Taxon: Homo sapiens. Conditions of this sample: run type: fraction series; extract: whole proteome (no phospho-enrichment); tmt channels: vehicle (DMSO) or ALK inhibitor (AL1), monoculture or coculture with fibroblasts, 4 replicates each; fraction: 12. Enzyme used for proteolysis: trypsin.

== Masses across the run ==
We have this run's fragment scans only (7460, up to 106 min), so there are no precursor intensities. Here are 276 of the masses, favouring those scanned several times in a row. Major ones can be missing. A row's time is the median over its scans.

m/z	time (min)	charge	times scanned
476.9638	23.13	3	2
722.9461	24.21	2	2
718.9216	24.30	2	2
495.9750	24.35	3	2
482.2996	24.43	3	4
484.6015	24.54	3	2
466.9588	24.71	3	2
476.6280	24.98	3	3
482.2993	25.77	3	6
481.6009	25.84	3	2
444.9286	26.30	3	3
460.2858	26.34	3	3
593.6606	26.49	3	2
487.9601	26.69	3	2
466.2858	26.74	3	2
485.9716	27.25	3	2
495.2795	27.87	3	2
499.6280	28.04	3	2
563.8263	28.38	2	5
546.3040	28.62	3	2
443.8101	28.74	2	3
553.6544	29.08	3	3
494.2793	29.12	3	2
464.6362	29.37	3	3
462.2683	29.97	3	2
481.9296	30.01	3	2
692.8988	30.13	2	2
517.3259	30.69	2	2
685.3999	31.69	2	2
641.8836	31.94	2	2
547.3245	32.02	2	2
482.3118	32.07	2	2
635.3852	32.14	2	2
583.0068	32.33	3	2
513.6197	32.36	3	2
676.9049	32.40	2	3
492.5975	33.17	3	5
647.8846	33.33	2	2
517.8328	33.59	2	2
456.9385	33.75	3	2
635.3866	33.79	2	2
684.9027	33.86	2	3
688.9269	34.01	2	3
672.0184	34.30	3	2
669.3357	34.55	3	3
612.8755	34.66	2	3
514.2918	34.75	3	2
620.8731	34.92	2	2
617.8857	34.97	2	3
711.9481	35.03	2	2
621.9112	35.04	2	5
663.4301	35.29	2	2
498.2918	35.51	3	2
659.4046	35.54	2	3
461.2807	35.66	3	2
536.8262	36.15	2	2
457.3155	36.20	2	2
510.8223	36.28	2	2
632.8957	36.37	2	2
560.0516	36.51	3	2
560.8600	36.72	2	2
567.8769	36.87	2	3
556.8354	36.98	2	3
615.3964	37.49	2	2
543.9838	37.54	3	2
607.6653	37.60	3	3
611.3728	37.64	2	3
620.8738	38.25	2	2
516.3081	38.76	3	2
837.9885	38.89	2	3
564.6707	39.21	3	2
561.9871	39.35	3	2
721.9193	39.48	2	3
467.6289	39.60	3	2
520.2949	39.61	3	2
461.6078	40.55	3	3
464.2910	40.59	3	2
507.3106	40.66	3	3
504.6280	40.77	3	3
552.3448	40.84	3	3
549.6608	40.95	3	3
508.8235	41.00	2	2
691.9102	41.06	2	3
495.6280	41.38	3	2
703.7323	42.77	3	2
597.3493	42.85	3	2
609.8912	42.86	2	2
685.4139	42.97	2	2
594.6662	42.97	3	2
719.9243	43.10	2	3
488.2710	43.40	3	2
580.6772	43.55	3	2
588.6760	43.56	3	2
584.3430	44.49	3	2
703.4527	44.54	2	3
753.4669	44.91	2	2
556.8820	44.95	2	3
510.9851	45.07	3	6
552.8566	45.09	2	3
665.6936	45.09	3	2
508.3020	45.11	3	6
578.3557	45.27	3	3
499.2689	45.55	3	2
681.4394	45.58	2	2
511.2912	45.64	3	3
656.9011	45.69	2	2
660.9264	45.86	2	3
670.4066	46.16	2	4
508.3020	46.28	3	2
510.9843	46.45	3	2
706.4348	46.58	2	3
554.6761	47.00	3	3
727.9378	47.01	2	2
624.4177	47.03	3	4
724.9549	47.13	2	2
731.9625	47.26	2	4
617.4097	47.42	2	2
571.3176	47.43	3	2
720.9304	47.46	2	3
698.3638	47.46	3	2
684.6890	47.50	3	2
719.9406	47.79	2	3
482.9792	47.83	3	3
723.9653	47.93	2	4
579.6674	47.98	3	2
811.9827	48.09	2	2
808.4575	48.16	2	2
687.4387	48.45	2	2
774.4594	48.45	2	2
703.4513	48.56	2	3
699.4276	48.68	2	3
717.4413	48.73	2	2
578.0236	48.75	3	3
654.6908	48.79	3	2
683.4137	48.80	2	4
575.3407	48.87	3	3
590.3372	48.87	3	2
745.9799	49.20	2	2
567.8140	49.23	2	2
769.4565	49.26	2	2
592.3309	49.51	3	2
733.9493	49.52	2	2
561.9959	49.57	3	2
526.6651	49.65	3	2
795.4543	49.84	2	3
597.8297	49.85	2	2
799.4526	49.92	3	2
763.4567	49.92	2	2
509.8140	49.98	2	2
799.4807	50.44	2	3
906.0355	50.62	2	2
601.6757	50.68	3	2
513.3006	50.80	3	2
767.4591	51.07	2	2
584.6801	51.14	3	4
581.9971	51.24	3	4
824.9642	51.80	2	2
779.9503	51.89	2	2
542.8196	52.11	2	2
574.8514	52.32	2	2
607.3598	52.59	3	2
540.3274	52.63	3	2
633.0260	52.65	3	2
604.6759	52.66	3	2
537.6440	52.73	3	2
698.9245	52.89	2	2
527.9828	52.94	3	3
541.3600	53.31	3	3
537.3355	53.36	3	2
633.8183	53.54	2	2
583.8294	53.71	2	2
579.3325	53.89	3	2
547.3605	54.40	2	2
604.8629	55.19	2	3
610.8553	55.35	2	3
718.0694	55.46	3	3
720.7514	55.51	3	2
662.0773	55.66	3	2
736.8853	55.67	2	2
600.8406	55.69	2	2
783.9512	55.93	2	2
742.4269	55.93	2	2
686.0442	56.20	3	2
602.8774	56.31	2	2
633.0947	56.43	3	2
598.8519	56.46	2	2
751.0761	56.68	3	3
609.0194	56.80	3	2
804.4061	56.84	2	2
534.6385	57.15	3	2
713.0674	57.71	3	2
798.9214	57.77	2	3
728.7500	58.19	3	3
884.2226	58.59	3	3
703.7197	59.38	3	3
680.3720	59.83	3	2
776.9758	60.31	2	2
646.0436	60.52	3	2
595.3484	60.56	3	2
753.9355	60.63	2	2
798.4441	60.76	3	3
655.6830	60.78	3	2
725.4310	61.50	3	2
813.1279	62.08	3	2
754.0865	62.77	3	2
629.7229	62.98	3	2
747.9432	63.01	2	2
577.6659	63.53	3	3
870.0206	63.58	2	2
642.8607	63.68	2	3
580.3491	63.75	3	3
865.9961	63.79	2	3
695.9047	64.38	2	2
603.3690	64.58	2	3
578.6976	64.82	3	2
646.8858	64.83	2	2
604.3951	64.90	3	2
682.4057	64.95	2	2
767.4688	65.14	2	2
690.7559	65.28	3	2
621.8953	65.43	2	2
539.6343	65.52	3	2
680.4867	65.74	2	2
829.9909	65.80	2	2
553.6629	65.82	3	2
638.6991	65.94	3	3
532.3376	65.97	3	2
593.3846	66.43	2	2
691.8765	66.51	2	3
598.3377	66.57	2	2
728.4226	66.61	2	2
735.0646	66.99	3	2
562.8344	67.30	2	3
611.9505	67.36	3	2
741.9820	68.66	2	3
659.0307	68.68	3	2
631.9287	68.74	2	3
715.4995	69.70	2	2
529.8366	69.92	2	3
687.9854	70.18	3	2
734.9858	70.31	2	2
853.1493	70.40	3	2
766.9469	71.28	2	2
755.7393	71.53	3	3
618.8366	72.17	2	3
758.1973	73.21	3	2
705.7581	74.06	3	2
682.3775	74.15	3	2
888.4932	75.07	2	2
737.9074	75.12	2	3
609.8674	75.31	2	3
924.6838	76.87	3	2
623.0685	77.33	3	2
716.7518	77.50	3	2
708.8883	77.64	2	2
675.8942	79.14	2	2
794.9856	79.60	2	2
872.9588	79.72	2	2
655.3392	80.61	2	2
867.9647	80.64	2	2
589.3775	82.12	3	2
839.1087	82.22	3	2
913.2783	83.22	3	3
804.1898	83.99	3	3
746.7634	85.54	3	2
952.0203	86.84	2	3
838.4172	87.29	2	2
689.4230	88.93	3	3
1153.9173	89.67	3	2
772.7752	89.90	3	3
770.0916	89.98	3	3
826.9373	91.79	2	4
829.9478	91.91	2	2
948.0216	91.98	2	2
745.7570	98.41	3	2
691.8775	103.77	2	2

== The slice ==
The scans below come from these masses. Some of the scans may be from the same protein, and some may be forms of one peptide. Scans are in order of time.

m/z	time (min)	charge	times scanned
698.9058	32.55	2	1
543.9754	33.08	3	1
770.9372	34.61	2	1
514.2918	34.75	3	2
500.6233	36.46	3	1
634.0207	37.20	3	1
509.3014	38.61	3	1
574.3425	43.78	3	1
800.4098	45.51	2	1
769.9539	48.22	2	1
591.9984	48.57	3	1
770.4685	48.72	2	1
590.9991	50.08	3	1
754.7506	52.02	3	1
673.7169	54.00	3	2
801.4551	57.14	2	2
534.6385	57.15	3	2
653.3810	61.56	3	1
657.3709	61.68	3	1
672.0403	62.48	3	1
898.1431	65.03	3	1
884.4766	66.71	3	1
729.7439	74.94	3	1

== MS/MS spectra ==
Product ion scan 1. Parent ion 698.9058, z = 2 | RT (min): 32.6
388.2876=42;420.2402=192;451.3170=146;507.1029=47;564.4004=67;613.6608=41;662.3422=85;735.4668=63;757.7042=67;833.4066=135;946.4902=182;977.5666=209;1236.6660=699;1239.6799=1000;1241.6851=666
Proposed peptides:
  [TMTpro]-DNQGNLK[TMTpro] 0.98
Protein: 17S U2 SnRNP complex component HTATSF1 (HTATSF1, O43719)
Peak annotations: b1 (420.2402) | y1 (451.3170) | y2 (564.4004) | b3 (662.3422) | y4 (735.4668) | b5 (833.4066) | b6 (946.4902) | y6 (977.5666)

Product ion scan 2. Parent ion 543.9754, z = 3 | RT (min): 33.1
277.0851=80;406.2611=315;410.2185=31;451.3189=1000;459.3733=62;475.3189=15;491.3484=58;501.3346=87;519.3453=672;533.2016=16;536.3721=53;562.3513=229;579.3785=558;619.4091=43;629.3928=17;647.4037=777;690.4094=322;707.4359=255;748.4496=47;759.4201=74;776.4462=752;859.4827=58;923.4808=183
Proposed peptides:
  [TMTpro]-TIQEM[Oxidation]QQK[TMTpro] 0.99
Protein: Alpha-actinin-4 (ACTN4, O43707)
Peak annotations: internal EM[Oxidation] (277.0851) | b1 (406.2611) | y1 (451.3189) | a2 (491.3484) | b2-18 (501.3346) | b2 (519.3453) | internal QEM[Oxidation]Q (533.2016) | y2-17 (562.3513) | y2 (579.3785) | a3 (619.4091) | b3-18 (629.3928) | b3 (647.4037) | y3-17 (690.4094) | y3 (707.4359) | a4 (748.4496) | b4-17 (759.4201) | b4 (776.4462) | b5-64 (859.4827) | b5 (923.4808)

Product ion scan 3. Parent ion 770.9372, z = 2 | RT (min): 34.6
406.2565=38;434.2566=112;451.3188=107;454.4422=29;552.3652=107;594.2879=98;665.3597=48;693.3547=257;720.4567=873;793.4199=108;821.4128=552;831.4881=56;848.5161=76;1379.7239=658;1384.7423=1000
Proposed peptides:
  [TMTpro]-EC[Carbamidomethyl]VQPATK[TMTpro] 0.99
Protein: Sarcoplasmic/endoplasmic reticulum calcium ATPase 2 (ATP2A2, P16615)
Peak annotations: b1 (434.2566) | y1 (451.3188) | y2 (552.3652) | b2 (594.2879) | a3 (665.3597) | b3 (693.3547) | y4 (720.4567) | a4 (793.4199) | b4 (821.4128) | y5-17 (831.4881) | y5 (848.5161)

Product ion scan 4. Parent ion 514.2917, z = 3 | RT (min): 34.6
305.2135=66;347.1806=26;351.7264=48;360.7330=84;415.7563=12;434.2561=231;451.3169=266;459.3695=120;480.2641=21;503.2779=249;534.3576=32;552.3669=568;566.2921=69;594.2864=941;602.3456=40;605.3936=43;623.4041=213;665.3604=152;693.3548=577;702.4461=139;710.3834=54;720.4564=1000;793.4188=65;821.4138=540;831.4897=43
The same neutral mass as scan 3, in a different charge state and at about the same time. Recurring here: that scan's b1, b2, b3, b4, y1, y2 and y4.
Proposed peptides:
  [TMTpro]-EC[Carbamidomethyl]VQPATK[TMTpro] 0.99
Protein: Sarcoplasmic/endoplasmic reticulum calcium ATPase 2 (ATP2A2, P16615)
Peak annotations: whole tag (305.2135) | y4-18^2 (351.7264) | y4^2 (360.7330) | y5-18^2 (415.7563) | b1 (434.2561) | y1 (451.3169) | y2-18 (534.3576) | y2 (552.3669) | a2 (566.2921) | b2 (594.2864) | y3-18 (605.3936) | y3 (623.4041) | a3 (665.3604) | b3 (693.3548) | y4-18 (702.4461) | y4 (720.4564) | a4 (793.4188) | b4 (821.4138) | y5-17 (831.4897)

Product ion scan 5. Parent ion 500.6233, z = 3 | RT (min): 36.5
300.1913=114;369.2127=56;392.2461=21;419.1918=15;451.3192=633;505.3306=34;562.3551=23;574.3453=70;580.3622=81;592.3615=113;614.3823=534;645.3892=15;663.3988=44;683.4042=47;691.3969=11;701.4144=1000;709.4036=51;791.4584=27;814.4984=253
Proposed peptides:
  [TMTpro]-SLSAQEEK[TMTpro] 0.99
Protein: Spectrin alpha chain, non-erythrocytic 1 (SPTAN1, Q13813)
Peak annotations: b1 (392.2461) | y1 (451.3192) | b2 (505.3306) | y2-18 (562.3551) | b3-18 (574.3453) | y2 (580.3622) | b3 (592.3615) | b4-18 (645.3892) | b4 (663.3988) | y3-18 (691.3969) | y3 (709.4036) | b5 (791.4584)

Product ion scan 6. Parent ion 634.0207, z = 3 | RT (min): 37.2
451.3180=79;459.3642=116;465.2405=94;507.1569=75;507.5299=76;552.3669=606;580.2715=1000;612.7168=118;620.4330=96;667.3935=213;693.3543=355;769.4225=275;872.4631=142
Proposed peptides:
  [TMTpro]-C[Carbamidomethyl]DLPSRTVDTK[TMTpro] 0.99
Protein: GTPase KRas (KRAS, P01116)
Peak annotations: y1 (451.3180) | b1 (465.2405) | y2 (552.3669) | b2 (580.2715) | y3 (667.3935) | b3 (693.3543)

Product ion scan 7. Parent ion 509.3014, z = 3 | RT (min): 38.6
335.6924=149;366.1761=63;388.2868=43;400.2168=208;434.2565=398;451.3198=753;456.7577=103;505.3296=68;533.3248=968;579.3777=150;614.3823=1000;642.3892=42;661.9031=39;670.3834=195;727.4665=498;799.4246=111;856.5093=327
Proposed peptides:
  [TMTpro]-EVHELYK[TMTpro] 0.99
Protein: RNA-binding protein RO60 (RO60, P10155)
Peak annotations: b3^2 (335.6924) | internal VHE (366.1761) | b4^2 (400.2168) | b1 (434.2565) | y1 (451.3198) | b5^2 (456.7577) | a2 (505.3296) | b2 (533.3248) | y2 (614.3823) | a3 (642.3892) | b3 (670.3834) | y3 (727.4665) | b4 (799.4246) | y4 (856.5093)

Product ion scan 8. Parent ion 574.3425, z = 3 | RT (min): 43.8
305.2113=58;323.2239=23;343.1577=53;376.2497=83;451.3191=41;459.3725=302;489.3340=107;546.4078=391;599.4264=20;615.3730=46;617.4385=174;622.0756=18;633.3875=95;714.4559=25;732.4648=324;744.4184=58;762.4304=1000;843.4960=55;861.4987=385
Proposed peptides: unidentified

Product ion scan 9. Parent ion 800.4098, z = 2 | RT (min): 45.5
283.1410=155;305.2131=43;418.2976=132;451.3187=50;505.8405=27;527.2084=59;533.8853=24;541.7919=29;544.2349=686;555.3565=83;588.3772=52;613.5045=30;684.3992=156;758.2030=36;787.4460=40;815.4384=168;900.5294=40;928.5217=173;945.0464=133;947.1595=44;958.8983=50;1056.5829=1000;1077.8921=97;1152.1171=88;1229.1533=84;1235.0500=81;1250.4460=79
Proposed peptides:
  [TMTpro]-IHEMLQPGQDQ 0.99
Protein: Apolipoprotein L2 (APOL2, Q9BQE5)
Peak annotations: internal QPG (283.1410) | whole tag (305.2131) | b1 (418.2976) | y5-17 (527.2084) | y5 (544.2349) | b2 (555.3565) | b3 (684.3992) | a4 (787.4460) | b4 (815.4384) | a5 (900.5294) | b5 (928.5217) | b6 (1056.5829)

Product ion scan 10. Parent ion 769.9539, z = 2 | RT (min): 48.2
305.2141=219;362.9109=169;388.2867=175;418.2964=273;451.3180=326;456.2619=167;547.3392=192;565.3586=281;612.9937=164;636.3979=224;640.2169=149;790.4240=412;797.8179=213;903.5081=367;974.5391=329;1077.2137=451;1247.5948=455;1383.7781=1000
Proposed peptides:
  [TMTpro]-LENEIANK[TMTpro] 0.65
  [TMTpro]-LENELANK[TMTpro] 0.30
Protein: Liprin-alpha-1 (PPFIA1, Q13136) (or a close relative)
Peak annotations (top candidate): whole tag (305.2141) | b1 (418.2964) | y1 (451.3180) | b2 (547.3392) | y2 (565.3586) | y3 (636.3979) | b4 (790.4240) | b5 (903.5081) | b6 (974.5391)

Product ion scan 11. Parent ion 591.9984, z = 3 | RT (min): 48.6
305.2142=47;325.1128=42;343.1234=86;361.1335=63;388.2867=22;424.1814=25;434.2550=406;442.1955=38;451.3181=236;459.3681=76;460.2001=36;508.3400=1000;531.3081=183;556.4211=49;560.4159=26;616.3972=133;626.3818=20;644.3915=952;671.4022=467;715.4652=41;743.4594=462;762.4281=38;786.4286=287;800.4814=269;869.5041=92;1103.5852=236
Proposed peptides:
  [TMTpro]-EPIVGSTDYGK[TMTpro] 0.99
Protein: Spectrin alpha chain, non-erythrocytic 1 (SPTAN1, Q13813)
Peak annotations: whole tag (305.2142) | internal GSTD (361.1335) | b1 (434.2550) | y1 (451.3181) | y2 (508.3400) | b2 (531.3081) | a3 (616.3972) | b3-18 (626.3818) | b3 (644.3915) | y3 (671.4022) | a4 (715.4652) | b4 (743.4594) | y4 (786.4286) | b5 (800.4814) | b6-18 (869.5041) | b8 (1103.5852)

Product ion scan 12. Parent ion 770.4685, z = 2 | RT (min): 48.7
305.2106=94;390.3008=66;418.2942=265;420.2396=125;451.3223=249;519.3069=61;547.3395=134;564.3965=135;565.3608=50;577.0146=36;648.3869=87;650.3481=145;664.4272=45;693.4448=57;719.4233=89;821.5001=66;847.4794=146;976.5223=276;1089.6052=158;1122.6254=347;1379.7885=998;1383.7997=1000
Proposed peptides:
  [TMTpro]-IETAQELK[TMTpro] 0.99
Protein: Nucleoporin p58/p45 (NUP58, Q9BVL2)
Peak annotations: whole tag (305.2106) | a1 (390.3008) | b1 (418.2942) | y1 (451.3223) | b2 (547.3395) | y2 (564.3965) | b3 (648.3869) | y3 (693.4448) | b4 (719.4233) | y4 (821.5001) | b5 (847.4794) | b6 (976.5223) | b7 (1089.6052) | y7 (1122.6254)

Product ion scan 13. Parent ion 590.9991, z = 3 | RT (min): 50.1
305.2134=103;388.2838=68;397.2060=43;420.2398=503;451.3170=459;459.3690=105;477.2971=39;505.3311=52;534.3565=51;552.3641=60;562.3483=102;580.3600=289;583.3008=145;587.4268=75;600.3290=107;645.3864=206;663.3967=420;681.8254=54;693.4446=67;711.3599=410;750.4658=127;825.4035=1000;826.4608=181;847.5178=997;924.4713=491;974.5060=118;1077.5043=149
Proposed peptides:
  [TMTpro]-DYQNVPGIEK[TMTpro] 0.99
Protein: Small ribosomal subunit protein uS15m (MRPS15, P82914)
Peak annotations: whole tag (305.2134) | internal PGIE (397.2060) | b1 (420.2398) | y1 (451.3170) | y2-18 (562.3483) | y2 (580.3600) | b2 (583.3008) | y3 (693.4446) | b3 (711.3599) | y4 (750.4658) | b4 (825.4035) | y5 (847.5178) | b5 (924.4713)

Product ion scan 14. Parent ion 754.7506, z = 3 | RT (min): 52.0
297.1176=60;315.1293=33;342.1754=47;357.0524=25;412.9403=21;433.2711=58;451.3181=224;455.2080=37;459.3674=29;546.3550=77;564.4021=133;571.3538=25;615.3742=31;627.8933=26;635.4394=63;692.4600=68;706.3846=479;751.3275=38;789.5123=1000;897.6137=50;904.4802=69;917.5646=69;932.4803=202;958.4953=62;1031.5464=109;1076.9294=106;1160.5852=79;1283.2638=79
Proposed peptides:
  [TMTpro]-QIC[Carbamidomethyl]PEVENAQPGALK[TMTpro] 0.99
Protein: Medium-chain acyl-CoA ligase ACSF2, mitochondrial (ACSF2, Q96CM8)
Peak annotations: internal ENA-18 (297.1176) | internal ENA (315.1293) | b1 (433.2711) | y1 (451.3181) | b2 (546.3550) | y2 (564.4021) | y3 (635.4394) | y4 (692.4600) | b3 (706.3846) | y5 (789.5123) | a5 (904.4802) | y6 (917.5646) | b5 (932.4803) | b6 (1031.5464) | b7 (1160.5852)

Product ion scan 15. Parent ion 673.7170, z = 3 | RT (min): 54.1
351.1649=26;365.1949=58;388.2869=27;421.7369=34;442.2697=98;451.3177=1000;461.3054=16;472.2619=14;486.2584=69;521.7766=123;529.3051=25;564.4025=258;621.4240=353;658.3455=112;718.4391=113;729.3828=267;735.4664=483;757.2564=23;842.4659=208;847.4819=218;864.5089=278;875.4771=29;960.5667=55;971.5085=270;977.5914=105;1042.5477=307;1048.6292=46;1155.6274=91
Proposed peptides:
  [TMTpro]-HSEALEALENGIK[TMTpro] 0.99
Protein: FERM, ARHGEF and pleckstrin domain-containing protein 1 (FARP1, Q9Y4F1)
Peak annotations: b4^2 (365.1949) | b5^2 (421.7369) | b1 (442.2697) | y1 (451.3177) | b6^2 (486.2584) | b7^2 (521.7766) | b2 (529.3051) | y2 (564.4025) | y3 (621.4240) | b3 (658.3455) | y4-17 (718.4391) | b4 (729.3828) | y4 (735.4664) | b5 (842.4659) | y5-17 (847.4819) | y5 (864.5089) | y6-17 (960.5667) | b6 (971.5085) | y6 (977.5914) | b7 (1042.5477) | y7 (1048.6292) | b8 (1155.6274)

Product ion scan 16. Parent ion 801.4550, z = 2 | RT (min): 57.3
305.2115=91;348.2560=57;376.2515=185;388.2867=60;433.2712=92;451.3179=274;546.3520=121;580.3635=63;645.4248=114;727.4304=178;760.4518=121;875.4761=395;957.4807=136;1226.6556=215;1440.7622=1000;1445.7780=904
Proposed peptides:
  [TMTpro]-AGLVDDFEK[TMTpro] 0.99
Protein: ATP synthase peripheral stalk subunit d, mitochondrial (ATP5PD, O75947)
Peak annotations: whole tag (305.2115) | a1 (348.2560) | b1 (376.2515) | b2 (433.2712) | y1 (451.3179) | b3 (546.3520) | y2 (580.3635) | b4 (645.4248) | y3 (727.4304) | b5 (760.4518) | b6 (875.4761) | y5 (957.4807) | y8 (1226.6556)

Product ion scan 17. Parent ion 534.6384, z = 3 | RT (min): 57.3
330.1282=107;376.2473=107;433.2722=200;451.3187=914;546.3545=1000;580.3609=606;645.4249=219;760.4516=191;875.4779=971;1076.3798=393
Same neutral mass as scan 16, in a different charge state and at about the same time. Shared peaks include scan 16's b1, b2, b3, b4, b5, b6, y1 and y2.
Proposed peptides:
  [TMTpro]-AGLVDDFEK[TMTpro] 0.99
Protein: ATP synthase peripheral stalk subunit d, mitochondrial (ATP5PD, O75947)
Peak annotations: internal VDD (330.1282) | b1 (376.2473) | b2 (433.2722) | y1 (451.3187) | b3 (546.3545) | y2 (580.3609) | b4 (645.4249) | b5 (760.4516) | b6 (875.4779)

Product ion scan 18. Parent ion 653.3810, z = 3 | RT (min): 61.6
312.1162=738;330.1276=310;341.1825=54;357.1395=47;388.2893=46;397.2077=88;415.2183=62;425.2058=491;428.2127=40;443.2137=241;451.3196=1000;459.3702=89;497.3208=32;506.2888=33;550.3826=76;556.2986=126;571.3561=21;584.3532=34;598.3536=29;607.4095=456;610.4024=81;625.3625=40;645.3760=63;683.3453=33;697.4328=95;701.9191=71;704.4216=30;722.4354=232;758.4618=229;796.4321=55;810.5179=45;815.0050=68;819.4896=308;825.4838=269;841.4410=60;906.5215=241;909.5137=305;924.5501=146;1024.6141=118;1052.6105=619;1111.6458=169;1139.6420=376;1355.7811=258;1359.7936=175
Proposed peptides:
  [Acetyl]-AESIIIRVQSPDGVK[TMTpro] 0.99
Protein: Nuclear protein localization protein 4 homolog (NPLOC4, Q8TAT6)
Peak annotations: b3-18 (312.1162) | b3 (330.1276) | internal SPDG (357.1395) | a4 (415.2183) | b4-18 (425.2058) | b4 (443.2137) | y1 (451.3196) | internal IRVQ (497.3208) | y2 (550.3826) | b5 (556.2986) | y3 (607.4095) | y9^2 (645.3760) | y10^2 (701.9191) | y4-18 (704.4216) | y4 (722.4354) | y11^2 (758.4618) | y12^2 (815.0050) | y5 (819.4896) | b7 (825.4838) | y6 (906.5215) | b8 (924.5501) | a9 (1024.6141) | b9 (1052.6105) | a10 (1111.6458) | b10 (1139.6420)

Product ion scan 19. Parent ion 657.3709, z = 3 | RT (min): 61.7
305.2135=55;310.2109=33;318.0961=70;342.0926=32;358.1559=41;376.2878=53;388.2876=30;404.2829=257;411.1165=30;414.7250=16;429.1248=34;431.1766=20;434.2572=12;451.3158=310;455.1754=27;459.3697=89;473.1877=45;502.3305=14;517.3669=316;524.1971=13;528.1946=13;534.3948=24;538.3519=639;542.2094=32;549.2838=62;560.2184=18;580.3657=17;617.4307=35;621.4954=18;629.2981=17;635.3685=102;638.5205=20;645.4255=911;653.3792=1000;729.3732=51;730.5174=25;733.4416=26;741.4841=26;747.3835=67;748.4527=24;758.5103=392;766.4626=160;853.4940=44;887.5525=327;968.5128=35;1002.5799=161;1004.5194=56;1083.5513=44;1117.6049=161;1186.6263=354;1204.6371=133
Proposed peptides:
  [TMTpro]-VLQLEDDSLDSK[TMTpro] 0.99
Protein: WD repeat-containing protein 44 (WDR44, Q5JSH3)
Peak annotations: whole tag (305.2135) | a1 (376.2878) | b1 (404.2829) | internal DDSL (431.1766) | y1 (451.3158) | internal LEDD (473.1877) | b2 (517.3669) | y2 (538.3519) | a3 (617.4307) | y3-18 (635.3685) | b3 (645.4255) | y3 (653.3792) | a4 (730.5174) | b4-17 (741.4841) | y4-18 (748.4527) | b4 (758.5103) | y4 (766.4626) | y5 (853.4940) | b5 (887.5525) | y6 (968.5128) | b6 (1002.5799) | y7 (1083.5513) | b7 (1117.6049) | b8-18 (1186.6263) | b8 (1204.6371)

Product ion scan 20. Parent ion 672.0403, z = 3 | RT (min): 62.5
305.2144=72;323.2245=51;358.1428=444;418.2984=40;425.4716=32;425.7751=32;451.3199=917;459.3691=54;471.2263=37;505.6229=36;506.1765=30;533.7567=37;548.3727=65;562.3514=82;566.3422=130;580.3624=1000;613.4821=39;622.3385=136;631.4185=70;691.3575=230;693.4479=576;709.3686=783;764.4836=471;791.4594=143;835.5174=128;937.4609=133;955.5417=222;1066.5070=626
Proposed peptides:
  [TMTpro]-DTTSPMELAALEK[TMTpro] 0.99
Protein: Phosphofurin acidic cluster sorting protein 1 (PACS1, Q6VY07)
Peak annotations: whole tag (305.2144) | internal PME (358.1428) | y1 (451.3199) | internal PMEL (471.2263) | y2-18 (562.3514) | y2 (580.3624) | b3 (622.3385) | b4-18 (691.3575) | y3 (693.4479) | b4 (709.3686) | y4 (764.4836) | y5 (835.5174) | b6 (937.4609) | b7 (1066.5070)

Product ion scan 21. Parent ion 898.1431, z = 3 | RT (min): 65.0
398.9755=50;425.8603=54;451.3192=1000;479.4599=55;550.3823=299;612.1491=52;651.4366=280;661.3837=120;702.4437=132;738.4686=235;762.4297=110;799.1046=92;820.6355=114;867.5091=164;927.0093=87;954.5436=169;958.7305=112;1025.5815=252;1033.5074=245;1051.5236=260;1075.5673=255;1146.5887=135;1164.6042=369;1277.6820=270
Proposed peptides:
  [TMTpro]-ENITSDSLLTASMASESTVK[TMTpro] 0.99
Protein: WD repeat-containing protein 44 (WDR44, Q5JSH3)
Peak annotations: y1 (451.3192) | y2 (550.3823) | y3 (651.4366) | b3 (661.3837) | y4 (738.4686) | b4 (762.4297) | y5 (867.5091) | y6 (954.5436) | y7 (1025.5815) | b7-18 (1033.5074) | b7 (1051.5236) | b8-18 (1146.5887) | b8 (1164.6042) | b9 (1277.6820)

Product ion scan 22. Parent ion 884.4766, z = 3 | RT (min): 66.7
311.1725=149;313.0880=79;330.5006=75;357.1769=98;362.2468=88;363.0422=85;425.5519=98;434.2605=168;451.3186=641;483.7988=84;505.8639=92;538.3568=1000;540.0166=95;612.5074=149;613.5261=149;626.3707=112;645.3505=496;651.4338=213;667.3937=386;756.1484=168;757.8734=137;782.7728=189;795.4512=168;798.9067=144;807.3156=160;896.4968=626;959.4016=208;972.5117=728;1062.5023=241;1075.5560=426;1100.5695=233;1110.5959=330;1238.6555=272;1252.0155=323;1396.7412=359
Proposed peptides:
  [TMTpro]-EPNPMVQLSIQDVTQESK[TMTpro] 0.99
Protein: Extended synaptotagmin-1 (ESYT1, Q9BSJ8)
Peak annotations: internal IQD (357.1769) | b1 (434.2605) | y1 (451.3186) | b3 (645.3505) | y3 (667.3937) | y4 (795.4512) | y5 (896.4968) | b6 (972.5117) | b7 (1100.5695) | y7 (1110.5959) | y8 (1238.6555) | b10-17 (1396.7412)

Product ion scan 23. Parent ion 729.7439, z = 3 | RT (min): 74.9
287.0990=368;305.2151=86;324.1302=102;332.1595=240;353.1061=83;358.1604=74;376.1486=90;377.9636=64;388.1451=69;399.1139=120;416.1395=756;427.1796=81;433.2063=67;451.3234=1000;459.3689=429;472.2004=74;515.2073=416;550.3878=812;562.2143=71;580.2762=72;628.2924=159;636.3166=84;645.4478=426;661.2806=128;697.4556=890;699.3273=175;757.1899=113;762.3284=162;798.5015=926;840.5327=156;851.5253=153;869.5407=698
Proposed peptides: unidentified

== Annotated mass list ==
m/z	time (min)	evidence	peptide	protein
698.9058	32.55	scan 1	[TMTpro]-DNQGNLK[TMTpro]	HTATSF1
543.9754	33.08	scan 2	[TMTpro]-TIQEM[Oxidation]QQK[TMTpro]	ACTN4
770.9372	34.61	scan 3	[TMTpro]-EC[Carbamidomethyl]VQPATK[TMTpro]	ATP2A2
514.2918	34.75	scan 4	[TMTpro]-EC[Carbamidomethyl]VQPATK[TMTpro]	ATP2A2
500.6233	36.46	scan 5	[TMTpro]-SLSAQEEK[TMTpro]	SPTAN1
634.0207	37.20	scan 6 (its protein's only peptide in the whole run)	[TMTpro]-C[Carbamidomethyl]DLPSRTVDTK[TMTpro]	KRAS (rests on one peptide)
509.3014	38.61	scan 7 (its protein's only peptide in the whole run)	[TMTpro]-EVHELYK[TMTpro]	RO60 (rests on one peptide)
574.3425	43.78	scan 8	not assigned	-
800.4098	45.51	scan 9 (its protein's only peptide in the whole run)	[TMTpro]-IHEMLQPGQDQ	APOL2 (rests on one peptide)
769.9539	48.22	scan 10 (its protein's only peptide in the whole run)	[TMTpro]-LENEIANK[TMTpro] (I or L uncertain)	PPFIA1 (or a close relative) (rests on one peptide)
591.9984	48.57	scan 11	[TMTpro]-EPIVGSTDYGK[TMTpro]	SPTAN1
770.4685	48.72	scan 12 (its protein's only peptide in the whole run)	[TMTpro]-IETAQELK[TMTpro]	NUP58 (rests on one peptide)
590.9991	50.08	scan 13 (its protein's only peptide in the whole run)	[TMTpro]-DYQNVPGIEK[TMTpro]	MRPS15 (rests on one peptide)
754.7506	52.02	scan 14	[TMTpro]-QIC[Carbamidomethyl]PEVENAQPGALK[TMTpro]	ACSF2
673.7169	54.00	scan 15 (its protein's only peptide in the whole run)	[TMTpro]-HSEALEALENGIK[TMTpro]	FARP1 (rests on one peptide)
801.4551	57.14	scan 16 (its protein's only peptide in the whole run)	[TMTpro]-AGLVDDFEK[TMTpro]	ATP5PD (rests on one peptide)
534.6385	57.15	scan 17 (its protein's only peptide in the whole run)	[TMTpro]-AGLVDDFEK[TMTpro]	ATP5PD (rests on one peptide)
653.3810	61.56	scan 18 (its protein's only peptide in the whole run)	[Acetyl]-AESIIIRVQSPDGVK[TMTpro]	NPLOC4 (rests on one peptide)
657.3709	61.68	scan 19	[TMTpro]-VLQLEDDSLDSK[TMTpro]	WDR44
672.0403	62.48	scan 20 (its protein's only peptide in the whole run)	[TMTpro]-DTTSPMELAALEK[TMTpro]	PACS1 (rests on one peptide)
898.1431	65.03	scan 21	[TMTpro]-ENITSDSLLTASMASESTVK[TMTpro]	WDR44
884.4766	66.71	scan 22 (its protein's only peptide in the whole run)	[TMTpro]-EPNPMVQLSIQDVTQESK[TMTpro]	ESYT1 (rests on one peptide)
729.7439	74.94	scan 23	not assigned	-

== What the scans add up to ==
- Scans 5 and 11: 2 peptides of Spectrin alpha chain, non-erythrocytic 1 (SPTAN1, Q13813). These scans cover residues 515-522 and 910-920 of its 2472 residues.
- Scans 19 and 21: 2 peptides of WD repeat-containing protein 44 (WDR44, Q5JSH3). These scans cover residues 74-85 and 279-298 of its 913 residues.